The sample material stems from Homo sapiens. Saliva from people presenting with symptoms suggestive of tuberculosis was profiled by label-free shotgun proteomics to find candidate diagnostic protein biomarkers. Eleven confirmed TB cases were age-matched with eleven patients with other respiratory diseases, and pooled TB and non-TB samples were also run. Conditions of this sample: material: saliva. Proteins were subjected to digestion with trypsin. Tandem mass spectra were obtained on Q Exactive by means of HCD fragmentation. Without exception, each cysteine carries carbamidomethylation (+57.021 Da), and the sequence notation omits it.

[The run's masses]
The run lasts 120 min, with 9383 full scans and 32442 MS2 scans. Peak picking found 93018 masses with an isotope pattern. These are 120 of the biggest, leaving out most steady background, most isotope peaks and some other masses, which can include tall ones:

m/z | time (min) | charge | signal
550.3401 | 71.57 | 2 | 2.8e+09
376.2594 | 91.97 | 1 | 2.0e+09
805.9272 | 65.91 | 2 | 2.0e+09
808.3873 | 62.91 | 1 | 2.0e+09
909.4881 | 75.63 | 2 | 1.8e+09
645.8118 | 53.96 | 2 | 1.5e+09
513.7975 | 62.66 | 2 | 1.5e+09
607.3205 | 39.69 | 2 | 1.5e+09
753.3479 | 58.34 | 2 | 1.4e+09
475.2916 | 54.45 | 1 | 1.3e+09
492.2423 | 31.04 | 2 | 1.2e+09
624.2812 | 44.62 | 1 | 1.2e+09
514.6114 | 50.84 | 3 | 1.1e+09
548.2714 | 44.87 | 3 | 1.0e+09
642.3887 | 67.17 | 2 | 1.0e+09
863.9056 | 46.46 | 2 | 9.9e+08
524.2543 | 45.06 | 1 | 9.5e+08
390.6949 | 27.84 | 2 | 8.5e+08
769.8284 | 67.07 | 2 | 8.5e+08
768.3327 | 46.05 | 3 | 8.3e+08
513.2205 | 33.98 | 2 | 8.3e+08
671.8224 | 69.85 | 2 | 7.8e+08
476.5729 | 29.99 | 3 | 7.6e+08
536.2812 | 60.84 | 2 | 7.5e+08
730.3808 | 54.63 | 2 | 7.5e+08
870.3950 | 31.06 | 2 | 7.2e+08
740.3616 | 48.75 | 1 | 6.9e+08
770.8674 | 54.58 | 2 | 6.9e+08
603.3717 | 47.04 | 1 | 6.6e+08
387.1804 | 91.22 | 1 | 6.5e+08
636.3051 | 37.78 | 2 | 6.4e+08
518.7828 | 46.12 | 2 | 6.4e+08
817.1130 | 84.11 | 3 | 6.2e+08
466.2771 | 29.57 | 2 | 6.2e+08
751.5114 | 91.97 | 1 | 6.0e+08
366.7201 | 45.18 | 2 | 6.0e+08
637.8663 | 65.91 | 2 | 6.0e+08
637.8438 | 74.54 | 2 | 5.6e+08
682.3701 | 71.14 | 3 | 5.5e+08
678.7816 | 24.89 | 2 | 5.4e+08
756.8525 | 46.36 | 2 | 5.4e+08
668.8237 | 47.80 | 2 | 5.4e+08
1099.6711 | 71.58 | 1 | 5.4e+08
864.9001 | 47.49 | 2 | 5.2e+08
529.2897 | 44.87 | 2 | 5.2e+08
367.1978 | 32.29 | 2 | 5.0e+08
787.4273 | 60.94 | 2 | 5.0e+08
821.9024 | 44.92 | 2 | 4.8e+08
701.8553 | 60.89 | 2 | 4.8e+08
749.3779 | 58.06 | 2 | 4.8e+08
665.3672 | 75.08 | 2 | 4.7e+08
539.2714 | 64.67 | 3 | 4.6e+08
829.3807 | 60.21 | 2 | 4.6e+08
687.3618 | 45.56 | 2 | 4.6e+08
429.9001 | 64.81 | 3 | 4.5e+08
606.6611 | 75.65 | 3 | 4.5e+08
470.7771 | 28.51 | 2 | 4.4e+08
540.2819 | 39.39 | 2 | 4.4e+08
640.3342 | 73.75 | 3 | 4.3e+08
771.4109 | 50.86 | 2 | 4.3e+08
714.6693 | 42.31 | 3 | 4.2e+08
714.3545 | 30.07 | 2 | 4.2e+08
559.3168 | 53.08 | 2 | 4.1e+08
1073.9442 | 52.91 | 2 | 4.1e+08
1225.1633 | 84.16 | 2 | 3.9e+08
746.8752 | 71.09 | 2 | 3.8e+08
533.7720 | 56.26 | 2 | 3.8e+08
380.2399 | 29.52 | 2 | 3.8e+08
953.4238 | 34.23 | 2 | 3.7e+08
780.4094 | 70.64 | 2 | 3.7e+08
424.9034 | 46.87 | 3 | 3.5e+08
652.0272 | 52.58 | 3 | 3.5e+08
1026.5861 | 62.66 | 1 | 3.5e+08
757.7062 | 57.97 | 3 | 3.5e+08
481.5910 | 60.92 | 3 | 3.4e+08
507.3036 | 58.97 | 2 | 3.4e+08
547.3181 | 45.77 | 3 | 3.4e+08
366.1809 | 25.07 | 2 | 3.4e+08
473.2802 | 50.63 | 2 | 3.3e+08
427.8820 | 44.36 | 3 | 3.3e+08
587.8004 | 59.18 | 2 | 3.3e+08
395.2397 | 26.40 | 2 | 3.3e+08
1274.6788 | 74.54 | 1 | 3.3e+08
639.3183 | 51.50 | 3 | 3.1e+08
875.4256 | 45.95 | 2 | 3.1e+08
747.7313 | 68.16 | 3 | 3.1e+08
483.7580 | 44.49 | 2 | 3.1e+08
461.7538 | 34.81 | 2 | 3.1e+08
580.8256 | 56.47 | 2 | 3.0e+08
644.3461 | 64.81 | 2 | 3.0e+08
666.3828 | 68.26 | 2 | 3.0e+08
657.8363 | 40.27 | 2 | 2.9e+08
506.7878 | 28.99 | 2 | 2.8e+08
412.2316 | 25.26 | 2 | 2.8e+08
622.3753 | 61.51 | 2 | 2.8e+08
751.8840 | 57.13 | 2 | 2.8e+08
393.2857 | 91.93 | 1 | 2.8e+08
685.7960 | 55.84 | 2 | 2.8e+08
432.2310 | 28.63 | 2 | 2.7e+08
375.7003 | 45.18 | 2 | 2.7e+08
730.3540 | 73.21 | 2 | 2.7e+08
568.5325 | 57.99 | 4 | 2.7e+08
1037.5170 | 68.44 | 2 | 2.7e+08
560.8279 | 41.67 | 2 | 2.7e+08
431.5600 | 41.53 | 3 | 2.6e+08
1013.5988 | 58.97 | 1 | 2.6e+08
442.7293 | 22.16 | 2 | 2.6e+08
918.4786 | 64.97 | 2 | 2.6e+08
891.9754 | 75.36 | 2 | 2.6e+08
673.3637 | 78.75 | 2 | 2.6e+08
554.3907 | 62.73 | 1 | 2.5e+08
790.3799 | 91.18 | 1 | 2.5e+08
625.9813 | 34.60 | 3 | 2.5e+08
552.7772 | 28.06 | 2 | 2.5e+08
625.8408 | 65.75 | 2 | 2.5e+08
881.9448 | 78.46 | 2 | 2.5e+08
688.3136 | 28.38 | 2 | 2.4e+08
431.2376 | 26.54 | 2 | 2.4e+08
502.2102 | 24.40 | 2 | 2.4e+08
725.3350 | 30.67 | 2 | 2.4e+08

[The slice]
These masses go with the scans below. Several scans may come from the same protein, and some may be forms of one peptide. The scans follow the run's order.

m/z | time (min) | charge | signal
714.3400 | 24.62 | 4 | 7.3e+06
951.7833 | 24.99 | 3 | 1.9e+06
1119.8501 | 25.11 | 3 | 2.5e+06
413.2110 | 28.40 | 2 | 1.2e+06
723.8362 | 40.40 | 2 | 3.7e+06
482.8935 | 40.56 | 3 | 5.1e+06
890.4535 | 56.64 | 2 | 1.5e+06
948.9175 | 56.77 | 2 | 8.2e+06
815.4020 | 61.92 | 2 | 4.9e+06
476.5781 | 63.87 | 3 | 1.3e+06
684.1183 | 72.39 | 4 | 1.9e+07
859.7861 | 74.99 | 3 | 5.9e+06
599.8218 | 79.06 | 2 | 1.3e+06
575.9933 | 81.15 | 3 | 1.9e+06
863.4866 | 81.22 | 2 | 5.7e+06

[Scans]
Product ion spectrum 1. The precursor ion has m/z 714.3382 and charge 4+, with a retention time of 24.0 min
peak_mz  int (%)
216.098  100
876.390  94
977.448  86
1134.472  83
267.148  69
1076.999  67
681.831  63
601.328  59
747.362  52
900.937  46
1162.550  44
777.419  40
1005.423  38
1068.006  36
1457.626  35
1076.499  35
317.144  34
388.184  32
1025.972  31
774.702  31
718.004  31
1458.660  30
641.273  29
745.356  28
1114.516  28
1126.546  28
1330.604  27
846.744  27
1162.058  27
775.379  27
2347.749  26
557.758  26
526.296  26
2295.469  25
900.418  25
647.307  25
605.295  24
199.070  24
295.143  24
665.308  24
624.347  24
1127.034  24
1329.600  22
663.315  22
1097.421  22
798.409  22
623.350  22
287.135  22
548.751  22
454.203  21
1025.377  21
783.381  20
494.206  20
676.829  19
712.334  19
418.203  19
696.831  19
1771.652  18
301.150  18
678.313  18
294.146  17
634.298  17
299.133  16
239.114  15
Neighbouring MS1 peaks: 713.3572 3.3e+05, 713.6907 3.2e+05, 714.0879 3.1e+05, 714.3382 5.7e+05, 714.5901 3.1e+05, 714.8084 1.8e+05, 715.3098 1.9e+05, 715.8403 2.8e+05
Candidate peptides:
1. SQTSQAVTGGHTQIQAGSHTETVEQDR with an M+1 precursor - weak, 45%
2. SQTSQAVTGGHTQIQ[Deamidated]AGSHTETVEQDR - very weak, 30%
3. SQTSQAVTGGHTQ[Deamidated]IQAGSHTETVEQDR - very weak, 10%
4. SQTSQ[Deamidated]AVTGGHTQIQAGSHTETVEQDR - very weak, 5%
From: Cornulin (CRNN, Q9UBG3)
Annotated peaks, assuming the first:
- 199.070: b2-NH3
- 216.098: b2
- 287.135: int(SQA)
- 299.133: b3-H2O
- 317.144: b3
- 388.184: int(TSQA)
- 418.203: y3
- 548.751: y9-H2O^2
- 557.758: y9^2
- 665.308: y12^2
- 718.004: y20^3
- 747.362: y6
- 774.702: y22^3
- 900.418: y16^2
- 977.448: y8
- 1025.972: y19^2
- 1076.499: y20^2
- 1076.999: y20^2 M+1
- 1114.516: y9
- 1329.600: y12
- 1330.604: y12 M+1

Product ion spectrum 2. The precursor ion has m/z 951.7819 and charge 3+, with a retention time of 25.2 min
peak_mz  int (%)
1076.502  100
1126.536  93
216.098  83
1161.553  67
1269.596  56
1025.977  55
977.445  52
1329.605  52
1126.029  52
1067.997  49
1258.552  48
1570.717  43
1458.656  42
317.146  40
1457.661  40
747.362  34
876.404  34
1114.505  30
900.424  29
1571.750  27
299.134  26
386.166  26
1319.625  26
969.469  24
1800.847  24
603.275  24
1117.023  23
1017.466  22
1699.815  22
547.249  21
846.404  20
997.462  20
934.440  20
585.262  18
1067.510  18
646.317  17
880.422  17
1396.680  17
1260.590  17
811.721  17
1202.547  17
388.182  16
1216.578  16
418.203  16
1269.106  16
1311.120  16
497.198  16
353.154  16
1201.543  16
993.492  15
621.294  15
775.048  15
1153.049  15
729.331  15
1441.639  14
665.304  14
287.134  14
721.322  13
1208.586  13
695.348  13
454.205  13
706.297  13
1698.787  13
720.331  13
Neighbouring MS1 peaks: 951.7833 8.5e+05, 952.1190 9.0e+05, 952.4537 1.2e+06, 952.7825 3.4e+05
Candidate peptides:
1. SQTSQAVTGGHTQIQAGSHTETVEQDR - very strong, 99%
From: Cornulin (CRNN, Q9UBG3)
Annotated peaks:
- 216.098: b2
- 287.134: int(SQA)
- 299.134: b3-H2O
- 317.146: b3
- 353.154: int(TGGH)
- 386.166: b4-H2O
- 388.182: int(TSQA)
- 418.203: y3
- 547.249: y4
- 585.262: b6-H2O
- 603.275: b6
- 646.317: y5
- 665.304: y12^2
- 720.331: y13-H2O^2
- 729.331: y13^2
- 747.362: y6
- 846.404: y24^3
- 876.404: y7
- 900.424: y16^2
- 977.445: y8
- 997.462: y18^2
- 1017.466: y19-NH3^2
- 1025.977: y19^2
- 1067.510: y20-H2O^2
- 1067.997: y20-NH3^2
- 1076.502: y20^2
- 1114.505: y9
- 1117.023: y21-H2O^2
- 1126.029: y21^2
- 1126.536: y21^2 M+1
- 1153.049: y22-NH3^2
- 1161.553: y22^2
- 1201.543: y10
- 1202.547: y10 M+1
- 1216.578: y23-H2O^2
- 1258.552: y11
- 1260.590: y24-NH3^2
- 1269.106: y24^2
- 1311.120: y25-NH3^2
- 1319.625: y25^2
- 1329.605: y12
- 1396.680: b14
- 1457.661: y13
- 1458.656: y13 M+1
- 1570.717: y14
- 1698.787: y15

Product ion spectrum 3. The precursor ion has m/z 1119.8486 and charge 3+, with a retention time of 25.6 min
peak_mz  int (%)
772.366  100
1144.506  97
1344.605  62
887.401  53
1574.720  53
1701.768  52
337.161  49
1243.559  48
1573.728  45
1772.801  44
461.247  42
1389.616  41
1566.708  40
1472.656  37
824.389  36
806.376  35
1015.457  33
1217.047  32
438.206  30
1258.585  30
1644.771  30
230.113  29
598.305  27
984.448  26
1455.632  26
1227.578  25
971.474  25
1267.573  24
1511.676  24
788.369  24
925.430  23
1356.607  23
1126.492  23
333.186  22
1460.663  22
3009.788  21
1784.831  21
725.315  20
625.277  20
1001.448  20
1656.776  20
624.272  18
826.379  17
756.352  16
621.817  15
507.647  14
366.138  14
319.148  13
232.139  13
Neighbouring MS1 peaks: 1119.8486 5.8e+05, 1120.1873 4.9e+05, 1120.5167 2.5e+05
Candidate peptides:
1. AHQTGETVTGSGTQ[Deamidated]TQAGATQTVEQDSSHQTGR - strong, 85%
From: Cornulin (CRNN, Q9UBG3)
Annotated peaks:
- 230.113: int(QT)
- 232.139: y2
- 319.148: b3-H2O
- 333.186: y3
- 337.161: b3
- 438.206: b4
- 461.247: y4
- 598.305: y5
- 624.272: b6
- 725.315: b7
- 772.366: y7
- 806.376: b8-H2O
- 824.389: b8
- 887.401: y8
- 925.430: b9
- 1001.448: y19^2
- 1015.457: y9
- 1126.492: b12
- 1144.506: y10
- 1217.047: y24^2
- 1227.578: b13
- 1243.559: y11
- 1258.585: y25-H2O^2
- 1267.573: y25^2
- 1344.605: y12
- 1356.607: b14
- 1455.632: y13-NH3
- 1460.663: y29^2
- 1472.656: y13
- 1566.708: y31-NH3^2
- 1573.728: y14
- 1574.720: y14 M+1
- 1644.771: y15
- 1656.776: b17
- 1701.768: y16
- 1772.801: y17
- 1784.831: b19

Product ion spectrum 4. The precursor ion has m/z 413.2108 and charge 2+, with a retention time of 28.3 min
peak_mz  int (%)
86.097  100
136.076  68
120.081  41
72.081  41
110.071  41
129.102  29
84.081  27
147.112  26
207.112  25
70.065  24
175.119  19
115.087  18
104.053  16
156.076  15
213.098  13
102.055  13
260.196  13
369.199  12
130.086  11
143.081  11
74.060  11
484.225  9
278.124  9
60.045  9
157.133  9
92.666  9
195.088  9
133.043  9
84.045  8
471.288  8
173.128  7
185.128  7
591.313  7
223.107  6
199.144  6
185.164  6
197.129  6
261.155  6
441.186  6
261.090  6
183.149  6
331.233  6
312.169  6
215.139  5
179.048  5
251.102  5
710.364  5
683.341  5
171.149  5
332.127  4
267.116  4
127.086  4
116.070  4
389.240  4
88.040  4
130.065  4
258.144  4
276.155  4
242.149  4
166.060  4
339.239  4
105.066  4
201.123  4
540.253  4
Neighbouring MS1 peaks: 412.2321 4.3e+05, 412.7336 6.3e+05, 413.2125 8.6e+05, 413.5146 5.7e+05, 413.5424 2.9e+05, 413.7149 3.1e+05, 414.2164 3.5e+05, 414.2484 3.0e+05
Candidate peptides:
1. AYEMALK - very strong, 98%
From: Glycolipid transfer protein (GLTP, Q9NZD2)
Annotated peaks:
- 84.045: immonium E-H2O
- 84.081: immonium K-NH3
- 86.097: immonium L/I
- 102.055: immonium E
- 104.053: immonium M
- 129.102: y1-H2O
- 130.086: y1-NH3
- 136.076: immonium Y
- 147.112: y1
- 207.112: a2
- 260.196: y2
- 331.233: y3
- 332.127: int(EMA)
- 591.313: y5

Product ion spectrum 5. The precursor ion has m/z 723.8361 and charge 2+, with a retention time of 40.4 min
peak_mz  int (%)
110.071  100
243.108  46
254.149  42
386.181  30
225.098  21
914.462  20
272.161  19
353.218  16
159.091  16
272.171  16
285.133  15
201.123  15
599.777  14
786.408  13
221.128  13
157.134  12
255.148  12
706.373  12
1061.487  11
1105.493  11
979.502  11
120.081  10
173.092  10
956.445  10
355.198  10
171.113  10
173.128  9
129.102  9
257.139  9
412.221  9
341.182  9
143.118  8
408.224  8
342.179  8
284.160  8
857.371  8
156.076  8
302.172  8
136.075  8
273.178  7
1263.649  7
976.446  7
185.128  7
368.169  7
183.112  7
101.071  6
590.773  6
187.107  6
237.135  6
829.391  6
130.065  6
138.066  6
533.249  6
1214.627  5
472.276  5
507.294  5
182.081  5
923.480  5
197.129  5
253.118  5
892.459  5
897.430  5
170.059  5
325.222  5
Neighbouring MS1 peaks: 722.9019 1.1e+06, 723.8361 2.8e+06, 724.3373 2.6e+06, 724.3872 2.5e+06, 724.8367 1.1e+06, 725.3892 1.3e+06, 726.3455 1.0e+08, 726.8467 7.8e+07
Candidate peptides:
1. TFHFNTVEEVHS - very strong, 99%
From: Leukocyte elastase inhibitor (SERPINB1, P30740)
Annotated peaks:
- 110.071: immonium H
- 120.081: immonium F
- 221.128: a2
- 225.098: y2-H2O
- 243.108: y2
- 342.179: y3
- 368.169: b3-H2O
- 386.181: b3
- 533.249: b4
- 590.773: y10-H2O^2
- 599.777: y10^2
- 829.391: b7-H2O
- 976.446: b8
- 1061.487: y9
- 1105.493: b9

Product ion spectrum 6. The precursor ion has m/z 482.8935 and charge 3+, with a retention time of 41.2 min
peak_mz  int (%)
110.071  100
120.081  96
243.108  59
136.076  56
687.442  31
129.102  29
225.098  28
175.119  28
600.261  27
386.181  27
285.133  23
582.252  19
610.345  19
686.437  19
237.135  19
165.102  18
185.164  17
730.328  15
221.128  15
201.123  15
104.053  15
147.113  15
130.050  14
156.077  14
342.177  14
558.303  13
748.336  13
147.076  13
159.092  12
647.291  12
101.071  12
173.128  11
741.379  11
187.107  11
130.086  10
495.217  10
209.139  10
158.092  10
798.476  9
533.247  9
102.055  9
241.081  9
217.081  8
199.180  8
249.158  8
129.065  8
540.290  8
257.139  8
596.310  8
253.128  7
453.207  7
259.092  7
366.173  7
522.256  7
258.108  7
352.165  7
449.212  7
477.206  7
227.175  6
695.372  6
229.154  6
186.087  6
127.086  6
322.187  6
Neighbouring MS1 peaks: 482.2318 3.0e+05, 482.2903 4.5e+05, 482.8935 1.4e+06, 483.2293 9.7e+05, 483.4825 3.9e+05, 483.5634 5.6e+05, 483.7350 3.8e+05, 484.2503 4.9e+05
The same neutral mass as scan 5, in a different charge state. Shared peaks include scan 5's b3, b4, y2 and y3.
Candidate peptides:
1. TFHFNTVEEVHS - very strong, 99%
From: Leukocyte elastase inhibitor (SERPINB1, P30740)
Annotated peaks:
- 102.055: immonium E
- 110.071: immonium H
- 120.081: immonium F
- 173.128: int(TV-CO)
- 201.123: int(TV)
- 209.139: int(VH-CO)
- 221.128: a2
- 225.098: y2-H2O
- 237.135: int(VH)
- 241.081: int(EE-H2O)
- 243.108: y2
- 257.139: int(FH-CO)
- 259.092: int(EE)
- 285.133: int(FH)
- 342.177: y3
- 366.173: int(EVH)
- 386.181: b3
- 449.212: y11^3
- 453.207: y4-H2O
- 495.217: int(EEVH)
- 533.247: b4
- 582.252: y5-H2O
- 600.261: y5
- 647.291: b5
- 730.328: b6-H2O
- 748.336: b6

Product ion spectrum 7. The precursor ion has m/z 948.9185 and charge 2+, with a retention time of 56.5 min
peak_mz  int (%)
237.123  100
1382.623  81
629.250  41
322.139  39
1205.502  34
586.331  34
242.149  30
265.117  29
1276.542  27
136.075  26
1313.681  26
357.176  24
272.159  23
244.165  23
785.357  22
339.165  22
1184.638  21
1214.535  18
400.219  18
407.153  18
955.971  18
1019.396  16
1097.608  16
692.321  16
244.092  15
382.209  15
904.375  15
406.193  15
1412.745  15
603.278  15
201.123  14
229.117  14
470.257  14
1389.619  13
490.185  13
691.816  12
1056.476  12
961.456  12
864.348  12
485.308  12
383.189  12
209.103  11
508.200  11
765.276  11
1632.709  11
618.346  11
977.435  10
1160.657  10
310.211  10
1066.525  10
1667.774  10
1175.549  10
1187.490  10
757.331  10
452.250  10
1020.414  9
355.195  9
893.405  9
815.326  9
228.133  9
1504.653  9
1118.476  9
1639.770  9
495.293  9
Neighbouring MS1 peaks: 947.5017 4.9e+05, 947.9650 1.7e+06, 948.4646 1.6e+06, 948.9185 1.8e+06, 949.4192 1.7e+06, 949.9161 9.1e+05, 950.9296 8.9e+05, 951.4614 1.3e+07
Candidate peptides:
1. TYGADLASVDFQHASEDA - very strong, 99%
From: Leukocyte elastase inhibitor (SERPINB1, P30740)
Annotated peaks:
- 136.075: immonium Y
- 237.123: a2
- 244.092: int(GAD)
- 265.117: b2
- 272.159: int(LAS)
- 322.139: b3
- 357.176: int(GADL)
- 407.153: int(YGAD)
- 490.185: b5-H2O
- 508.200: b5
- 603.278: b6-H2O
- 629.250: y6
- 692.321: b7
- 904.375: y8
- 1019.396: y9
- 1118.476: y10
- 1187.490: y11-H2O
- 1205.502: y11
- 1276.542: y12
- 1389.619: y13
- 1504.653: y14
- 1632.709: y16

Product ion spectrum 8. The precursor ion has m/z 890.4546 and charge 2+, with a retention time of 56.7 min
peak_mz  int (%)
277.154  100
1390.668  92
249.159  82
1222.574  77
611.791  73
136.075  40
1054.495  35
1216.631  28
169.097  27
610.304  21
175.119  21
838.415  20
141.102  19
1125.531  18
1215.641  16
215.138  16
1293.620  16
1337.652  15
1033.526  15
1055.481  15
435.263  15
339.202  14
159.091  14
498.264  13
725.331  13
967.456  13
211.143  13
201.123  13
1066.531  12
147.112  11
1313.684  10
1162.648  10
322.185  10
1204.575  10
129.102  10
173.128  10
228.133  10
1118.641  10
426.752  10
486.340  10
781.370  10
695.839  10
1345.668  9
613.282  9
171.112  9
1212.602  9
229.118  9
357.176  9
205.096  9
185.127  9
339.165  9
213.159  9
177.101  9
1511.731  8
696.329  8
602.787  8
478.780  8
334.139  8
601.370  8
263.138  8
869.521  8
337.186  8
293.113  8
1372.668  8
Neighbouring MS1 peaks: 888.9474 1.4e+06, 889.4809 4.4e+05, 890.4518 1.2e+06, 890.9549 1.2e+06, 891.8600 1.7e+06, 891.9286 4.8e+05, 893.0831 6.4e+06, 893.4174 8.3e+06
Candidate peptides:
1. IYIPAPASELDSSSTTK - very strong, 99%
From: Zinc finger protein 185 (ZNF185, O15231)
Annotated peaks:
- 129.102: y1-H2O
- 136.075: immonium Y
- 141.102: int(PA-CO)
- 147.112: y1
- 169.097: int(PA)
- 201.123: int(LD-CO)
- 211.143: int(IP)
- 229.118: int(LD)
- 249.159: a2
- 277.154: b2
- 337.186: int(PAPA)
- 602.787: y12-H2O^2
- 610.304: y6
- 611.791: y12^2
- 613.282: int(PASELD)
- 695.839: y14^2
- 725.331: y7
- 838.415: y8
- 967.456: y9
- 1054.495: y10
- 1125.531: y11
- 1204.575: y12-H2O
- 1222.574: y12
- 1293.620: y13
- 1372.668: y14-H2O
- 1390.668: y14

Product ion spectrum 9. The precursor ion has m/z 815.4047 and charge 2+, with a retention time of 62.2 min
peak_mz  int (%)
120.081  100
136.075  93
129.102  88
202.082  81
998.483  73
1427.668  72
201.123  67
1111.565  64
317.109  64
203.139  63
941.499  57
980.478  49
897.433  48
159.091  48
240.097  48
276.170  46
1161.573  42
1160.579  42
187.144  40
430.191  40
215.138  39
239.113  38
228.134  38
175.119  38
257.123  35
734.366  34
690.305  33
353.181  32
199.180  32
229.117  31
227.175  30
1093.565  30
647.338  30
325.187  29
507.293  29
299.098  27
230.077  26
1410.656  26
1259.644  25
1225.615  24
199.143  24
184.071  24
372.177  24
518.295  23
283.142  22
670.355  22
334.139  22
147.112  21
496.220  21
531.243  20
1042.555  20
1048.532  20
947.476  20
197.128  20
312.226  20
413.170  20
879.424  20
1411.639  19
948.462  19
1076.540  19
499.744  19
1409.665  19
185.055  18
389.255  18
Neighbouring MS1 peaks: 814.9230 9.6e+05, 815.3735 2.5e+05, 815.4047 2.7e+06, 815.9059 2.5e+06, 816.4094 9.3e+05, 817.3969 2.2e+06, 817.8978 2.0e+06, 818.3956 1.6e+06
Candidate peptides:
1. FKLEESYTLNSDLA - very strong, 99%
From: Leukocyte elastase inhibitor (SERPINB1, P30740)
Annotated peaks:
- 120.081: immonium F
- 136.075: immonium Y
- 203.139: y2
- 276.170: b2
- 299.098: int(NSD-H2O)
- 317.109: int(NSD)
- 372.177: int(LEE)
- 389.255: b3
- 430.191: int(LNSD)
- 499.744: b8^2
- 518.295: b4
- 647.338: b5
- 734.366: b6
- 879.424: b7-H2O
- 897.433: b7
- 980.478: b8-H2O
- 998.483: b8
- 1111.565: b9
- 1225.615: b10
- 1409.665: b12-H2O
- 1427.668: b12

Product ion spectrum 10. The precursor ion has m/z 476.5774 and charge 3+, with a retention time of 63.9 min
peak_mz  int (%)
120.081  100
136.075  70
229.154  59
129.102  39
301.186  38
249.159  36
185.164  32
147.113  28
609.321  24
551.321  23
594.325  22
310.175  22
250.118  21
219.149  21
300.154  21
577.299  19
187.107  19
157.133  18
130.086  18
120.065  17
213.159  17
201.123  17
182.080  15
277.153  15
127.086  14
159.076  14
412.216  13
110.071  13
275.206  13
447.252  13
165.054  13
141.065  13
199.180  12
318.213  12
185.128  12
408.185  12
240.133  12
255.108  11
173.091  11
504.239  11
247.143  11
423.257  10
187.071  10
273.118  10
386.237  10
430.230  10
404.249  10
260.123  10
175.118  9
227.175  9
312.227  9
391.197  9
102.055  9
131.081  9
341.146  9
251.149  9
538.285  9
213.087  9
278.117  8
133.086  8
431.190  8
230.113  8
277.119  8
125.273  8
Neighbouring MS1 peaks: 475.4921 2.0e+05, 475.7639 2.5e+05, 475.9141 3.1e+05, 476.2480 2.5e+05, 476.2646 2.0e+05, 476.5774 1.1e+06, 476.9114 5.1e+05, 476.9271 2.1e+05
Candidate peptides:
1. GTNYLADVFEK[Carbamyl]K - strong, 85%
From: Protein S100-A7 (S100A7, P31151)
Annotated peaks:
- 102.055: immonium E
- 120.081: immonium F
- 129.102: y1-H2O
- 130.086: y1-NH3
- 131.081: a2
- 136.075: immonium Y
- 141.065: b2-H2O
- 147.113: y1
- 159.076: b2
- 255.108: b3-H2O
- 273.118: b3
- 300.154: int(LAD)
- 301.186: y2-NH3
- 318.213: y2
- 391.197: int(NYL)
- 430.230: y3-NH3
- 447.252: y3
- 577.299: y4-NH3
- 594.325: y4

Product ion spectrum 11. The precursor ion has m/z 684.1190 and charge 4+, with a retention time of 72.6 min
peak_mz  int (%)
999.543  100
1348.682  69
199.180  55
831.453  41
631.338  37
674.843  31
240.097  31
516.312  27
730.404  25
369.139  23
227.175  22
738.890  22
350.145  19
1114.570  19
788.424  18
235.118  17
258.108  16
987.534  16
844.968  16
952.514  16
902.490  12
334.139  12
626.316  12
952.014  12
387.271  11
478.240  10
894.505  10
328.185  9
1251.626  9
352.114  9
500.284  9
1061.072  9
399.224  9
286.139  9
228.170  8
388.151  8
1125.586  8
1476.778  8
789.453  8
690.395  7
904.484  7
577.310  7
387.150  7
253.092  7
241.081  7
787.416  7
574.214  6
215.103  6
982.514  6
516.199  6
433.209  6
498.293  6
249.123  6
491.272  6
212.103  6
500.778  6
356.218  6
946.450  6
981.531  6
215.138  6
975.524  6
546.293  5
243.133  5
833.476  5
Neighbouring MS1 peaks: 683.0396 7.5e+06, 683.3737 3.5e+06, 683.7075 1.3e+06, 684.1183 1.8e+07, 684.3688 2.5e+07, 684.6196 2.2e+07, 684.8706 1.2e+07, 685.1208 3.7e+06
Candidate peptides:
1. LLEQEFADVIVKPHDPATVDEVLR - very strong, 99%
From: Cornulin (CRNN, Q9UBG3)
Annotated peaks:
- 199.180: a2
- 215.103: int(DV)
- 215.138: int(LE-CO)
- 227.175: b2
- 228.170: int(VK)
- 235.118: int(PH)
- 240.097: int(EQ-H2O)
- 243.133: int(LE)
- 253.092: int(HD)
- 258.108: int(EQ)
- 286.139: int(ADV)
- 328.185: int(DVI)
- 334.139: int(FAD)
- 350.145: int(PHD)
- 356.218: b3
- 369.139: int(EQE-H2O)
- 387.150: int(EQE)
- 387.271: y3
- 399.224: int(ADVI)
- 433.209: int(FADV)
- 478.240: int(KPHD)
- 491.272: y9-H2O^2
- 516.312: y4
- 626.316: y11^2
- 631.338: y5
- 674.843: y12^2
- 730.404: y6
- 738.890: y13^2
- 788.424: y14^2
- 831.453: y7
- 844.968: y15^2
- 894.505: y16^2
- 902.490: y8
- 946.450: b8
- 981.531: y9-H2O
- 982.514: y9-NH3
- 987.534: y18^2
- 999.543: y9
- 1061.072: y19^2
- 1114.570: y10
- 1125.586: y20^2
- 1251.626: y11
- 1348.682: y12
- 1476.778: y13

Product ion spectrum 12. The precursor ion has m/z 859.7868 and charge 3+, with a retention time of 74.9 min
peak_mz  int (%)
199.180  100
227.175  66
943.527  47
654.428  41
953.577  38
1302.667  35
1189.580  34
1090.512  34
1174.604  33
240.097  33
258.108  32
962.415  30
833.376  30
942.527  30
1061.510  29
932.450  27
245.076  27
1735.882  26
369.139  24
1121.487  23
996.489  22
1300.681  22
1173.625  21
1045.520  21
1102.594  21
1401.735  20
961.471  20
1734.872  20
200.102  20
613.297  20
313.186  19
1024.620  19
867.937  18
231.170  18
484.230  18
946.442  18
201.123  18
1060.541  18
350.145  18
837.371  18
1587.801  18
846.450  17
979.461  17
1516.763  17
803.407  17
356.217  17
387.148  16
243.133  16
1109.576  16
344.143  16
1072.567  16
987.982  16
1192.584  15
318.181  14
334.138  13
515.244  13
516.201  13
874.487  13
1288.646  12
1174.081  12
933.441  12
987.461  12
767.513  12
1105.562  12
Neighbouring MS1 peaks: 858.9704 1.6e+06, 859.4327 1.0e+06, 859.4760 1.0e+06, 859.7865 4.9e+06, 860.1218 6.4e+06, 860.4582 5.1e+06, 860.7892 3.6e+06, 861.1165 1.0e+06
Compared with scan 11, this peptide measures about 156.11 Da lighter. Recurring here: scan 11's b2, b3 and b8. Shifted by that mass: that scan's y3 to 231.170 (y2 here), y12 to 1192.584 (y11 here).
Candidate peptides:
1. LLEQEFADVIVKPHDPATVDEVL - strong, 90%
From: Cornulin (CRNN, Q9UBG3)
Annotated peaks:
- 199.180: a2
- 227.175: b2
- 231.170: y2
- 334.138: int(FAD)
- 344.143: int(VDE)
- 350.145: int(PHD)
- 356.217: b3
- 369.139: int(EQE-H2O)
- 387.148: int(EQE)
- 946.442: b8
- 1045.520: b9
- 1109.576: b20^2
- 1174.081: b21^2
- 1192.584: y11
- 1302.667: y12-H2O
- 1401.735: y13-H2O
- 1734.872: b15
- 1735.882: b15 M+1

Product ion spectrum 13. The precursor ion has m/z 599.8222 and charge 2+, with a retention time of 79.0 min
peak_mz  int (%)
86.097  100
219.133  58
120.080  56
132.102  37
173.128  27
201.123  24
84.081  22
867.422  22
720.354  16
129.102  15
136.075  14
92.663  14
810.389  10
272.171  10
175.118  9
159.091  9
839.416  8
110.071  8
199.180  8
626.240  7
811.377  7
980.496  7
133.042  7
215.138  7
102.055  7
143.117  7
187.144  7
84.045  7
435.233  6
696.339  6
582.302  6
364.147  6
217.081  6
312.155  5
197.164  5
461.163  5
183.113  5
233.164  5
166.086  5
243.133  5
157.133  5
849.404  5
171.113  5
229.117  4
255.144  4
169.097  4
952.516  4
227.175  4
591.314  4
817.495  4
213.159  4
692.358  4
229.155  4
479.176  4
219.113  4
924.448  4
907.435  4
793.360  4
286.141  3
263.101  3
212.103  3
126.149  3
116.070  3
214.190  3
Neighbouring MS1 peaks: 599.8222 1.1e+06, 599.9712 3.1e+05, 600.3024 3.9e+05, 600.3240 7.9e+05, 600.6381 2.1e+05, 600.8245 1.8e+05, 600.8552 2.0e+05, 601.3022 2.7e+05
Candidate peptides:
1. KIDFSEFLSL - very strong, 99%
From: Protein S100-A7 (S100A7, P31151) (or a close relative)
Annotated peaks:
- 84.045: immonium E-H2O
- 84.081: immonium K-NH3
- 86.097: immonium L/I
- 102.055: immonium E
- 120.080: immonium F
- 132.102: y1
- 201.123: y2-H2O
- 214.190: a2
- 217.081: int(SE)
- 219.133: y2
- 229.117: int(ID)
- 263.101: int(DF)
- 364.147: int(FSE)
- 479.176: int(DFSE)
- 591.314: b5
- 692.358: a6
- 720.354: b6
- 849.404: b7-H2O
- 867.422: b7
- 952.516: a8
- 980.496: b8

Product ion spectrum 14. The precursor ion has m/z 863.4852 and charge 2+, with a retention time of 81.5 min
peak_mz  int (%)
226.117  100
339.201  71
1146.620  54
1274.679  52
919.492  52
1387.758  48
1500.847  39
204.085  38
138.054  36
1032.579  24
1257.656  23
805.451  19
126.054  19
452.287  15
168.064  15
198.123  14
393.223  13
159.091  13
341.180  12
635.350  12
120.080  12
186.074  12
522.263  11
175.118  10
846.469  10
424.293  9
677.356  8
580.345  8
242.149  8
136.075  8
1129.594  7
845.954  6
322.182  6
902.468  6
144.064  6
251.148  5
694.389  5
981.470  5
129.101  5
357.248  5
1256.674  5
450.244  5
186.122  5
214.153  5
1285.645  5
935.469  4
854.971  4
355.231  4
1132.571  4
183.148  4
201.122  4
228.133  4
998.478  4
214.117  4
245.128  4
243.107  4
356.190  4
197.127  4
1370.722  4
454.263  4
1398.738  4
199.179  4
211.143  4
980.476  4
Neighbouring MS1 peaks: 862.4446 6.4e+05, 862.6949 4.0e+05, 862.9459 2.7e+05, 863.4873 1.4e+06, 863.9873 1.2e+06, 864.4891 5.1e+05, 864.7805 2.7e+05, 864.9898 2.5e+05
Candidate peptides:
1. PQLLQNINGIIEAFR - very strong, 99%
From: Cornulin (CRNN, Q9UBG3)
Annotated peaks:
- 120.080: immonium F
- 175.118: y1
- 198.123: a2
- 214.153: int(QL-CO)
- 226.117: b2
- 228.133: int(NI)
- 242.149: int(QL)
- 243.107: int(QN)
- 322.182: y2
- 339.201: b3
- 355.231: int(QLL)
- 356.190: int(LQN)
- 393.223: y3
- 424.293: a4
- 452.287: b4
- 522.263: y4
- 580.345: b5
- 635.350: y5
- 677.356: b6-NH3
- 694.389: b6
- 805.451: y7
- 854.971: parent-NH3^2
- 902.468: y8-NH3
- 919.492: y8
- 1032.579: y9
- 1129.594: y10-NH3
- 1146.620: y10
- 1256.674: y11-H2O
- 1257.656: y11-NH3
- 1274.679: y11
- 1370.722: y12-NH3
- 1387.758: y12
- 1500.847: y13

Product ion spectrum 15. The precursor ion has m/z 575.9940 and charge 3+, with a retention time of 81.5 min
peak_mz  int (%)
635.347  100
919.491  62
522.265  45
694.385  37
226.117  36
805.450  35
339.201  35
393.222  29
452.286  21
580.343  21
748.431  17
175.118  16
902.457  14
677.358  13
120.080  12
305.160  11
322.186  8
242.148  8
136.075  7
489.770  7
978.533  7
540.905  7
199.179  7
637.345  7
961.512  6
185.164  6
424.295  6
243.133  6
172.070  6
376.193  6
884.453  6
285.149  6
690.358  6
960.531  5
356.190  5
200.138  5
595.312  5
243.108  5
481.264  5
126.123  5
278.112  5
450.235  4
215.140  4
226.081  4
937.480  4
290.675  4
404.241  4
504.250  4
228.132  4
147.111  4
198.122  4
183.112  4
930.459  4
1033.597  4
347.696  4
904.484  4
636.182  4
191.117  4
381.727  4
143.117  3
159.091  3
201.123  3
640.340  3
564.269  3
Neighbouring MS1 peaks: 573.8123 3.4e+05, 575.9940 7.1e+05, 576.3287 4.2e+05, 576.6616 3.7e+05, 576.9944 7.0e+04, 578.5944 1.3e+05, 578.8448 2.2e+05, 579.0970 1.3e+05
The same neutral mass as scan 14, at another charge and at about the same time. Recurring here: scan 14's b6, y1, y2, y3, y4, y5, y7 and y8.
Candidate peptides:
1. PQLLQNINGIIEAFR - very strong, 99%
From: Cornulin (CRNN, Q9UBG3)
Annotated peaks:
- 120.080: immonium F
- 172.070: int(NG)
- 175.118: y1
- 198.122: a2
- 200.138: int(NI-CO)
- 215.140: int(IE-CO)
- 226.117: b2
- 228.132: int(NI)
- 242.148: int(QL)
- 243.108: int(QN)
- 243.133: int(IE)
- 305.160: y2-NH3
- 322.186: y2
- 339.201: b3
- 356.190: int(LQN)
- 376.193: y3-NH3
- 393.222: y3
- 452.286: b4
- 504.250: y4-H2O
- 522.265: y4
- 580.343: b5
- 635.347: y5
- 677.358: b6-NH3
- 694.385: b6
- 748.431: y6
- 805.450: y7
- 904.484: b8-NH3
- 919.491: y8
- 961.512: b9-NH3
- 978.533: b9

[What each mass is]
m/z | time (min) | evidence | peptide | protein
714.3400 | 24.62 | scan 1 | SQTSQAVTGGHTQIQAGSHTETVEQDR with an M+1 precursor (modification uncertain) | CRNN
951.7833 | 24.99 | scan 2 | SQTSQAVTGGHTQIQAGSHTETVEQDR | CRNN
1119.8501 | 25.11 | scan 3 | AHQTGETVTGSGTQ[Deamidated]TQAGATQTVEQDSSHQTGR | CRNN
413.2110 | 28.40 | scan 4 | AYEMALK | GLTP
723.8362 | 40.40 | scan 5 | TFHFNTVEEVHS | SERPINB1
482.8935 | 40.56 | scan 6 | TFHFNTVEEVHS | SERPINB1
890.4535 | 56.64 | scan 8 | IYIPAPASELDSSSTTK | ZNF185
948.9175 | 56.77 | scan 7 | TYGADLASVDFQHASEDA | SERPINB1
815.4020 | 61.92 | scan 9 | FKLEESYTLNSDLA | SERPINB1
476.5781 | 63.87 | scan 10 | GTNYLADVFEK[Carbamyl]K | S100A7
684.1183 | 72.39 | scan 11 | LLEQEFADVIVKPHDPATVDEVLR | CRNN
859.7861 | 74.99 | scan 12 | LLEQEFADVIVKPHDPATVDEVL | CRNN
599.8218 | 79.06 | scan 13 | KIDFSEFLSL | S100A7 (or a close relative)
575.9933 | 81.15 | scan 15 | PQLLQNINGIIEAFR | CRNN
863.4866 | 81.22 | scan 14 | PQLLQNINGIIEAFR | CRNN

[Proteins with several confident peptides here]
- Scans 1, 2, 3, 11, 12, 14 and 15: 5 peptides of Cornulin (CRNN, Q9UBG3). These scans cover residues 2-16, 36-59, 220-252 and 336-362 of its 495 residues.
- Scans 5, 6, 7 and 9: 3 peptides of Leukocyte elastase inhibitor (SERPINB1, P30740). These scans cover residues 57-68, 111-128 and 276-289 of its 379 residues.
- Scans 10 and 13: 2 peptides of Protein S100-A7 (S100A7, P31151). These scans cover residues 51-62 and 69-78 of its 101 residues. 1 of the peptides could also come from a close relative.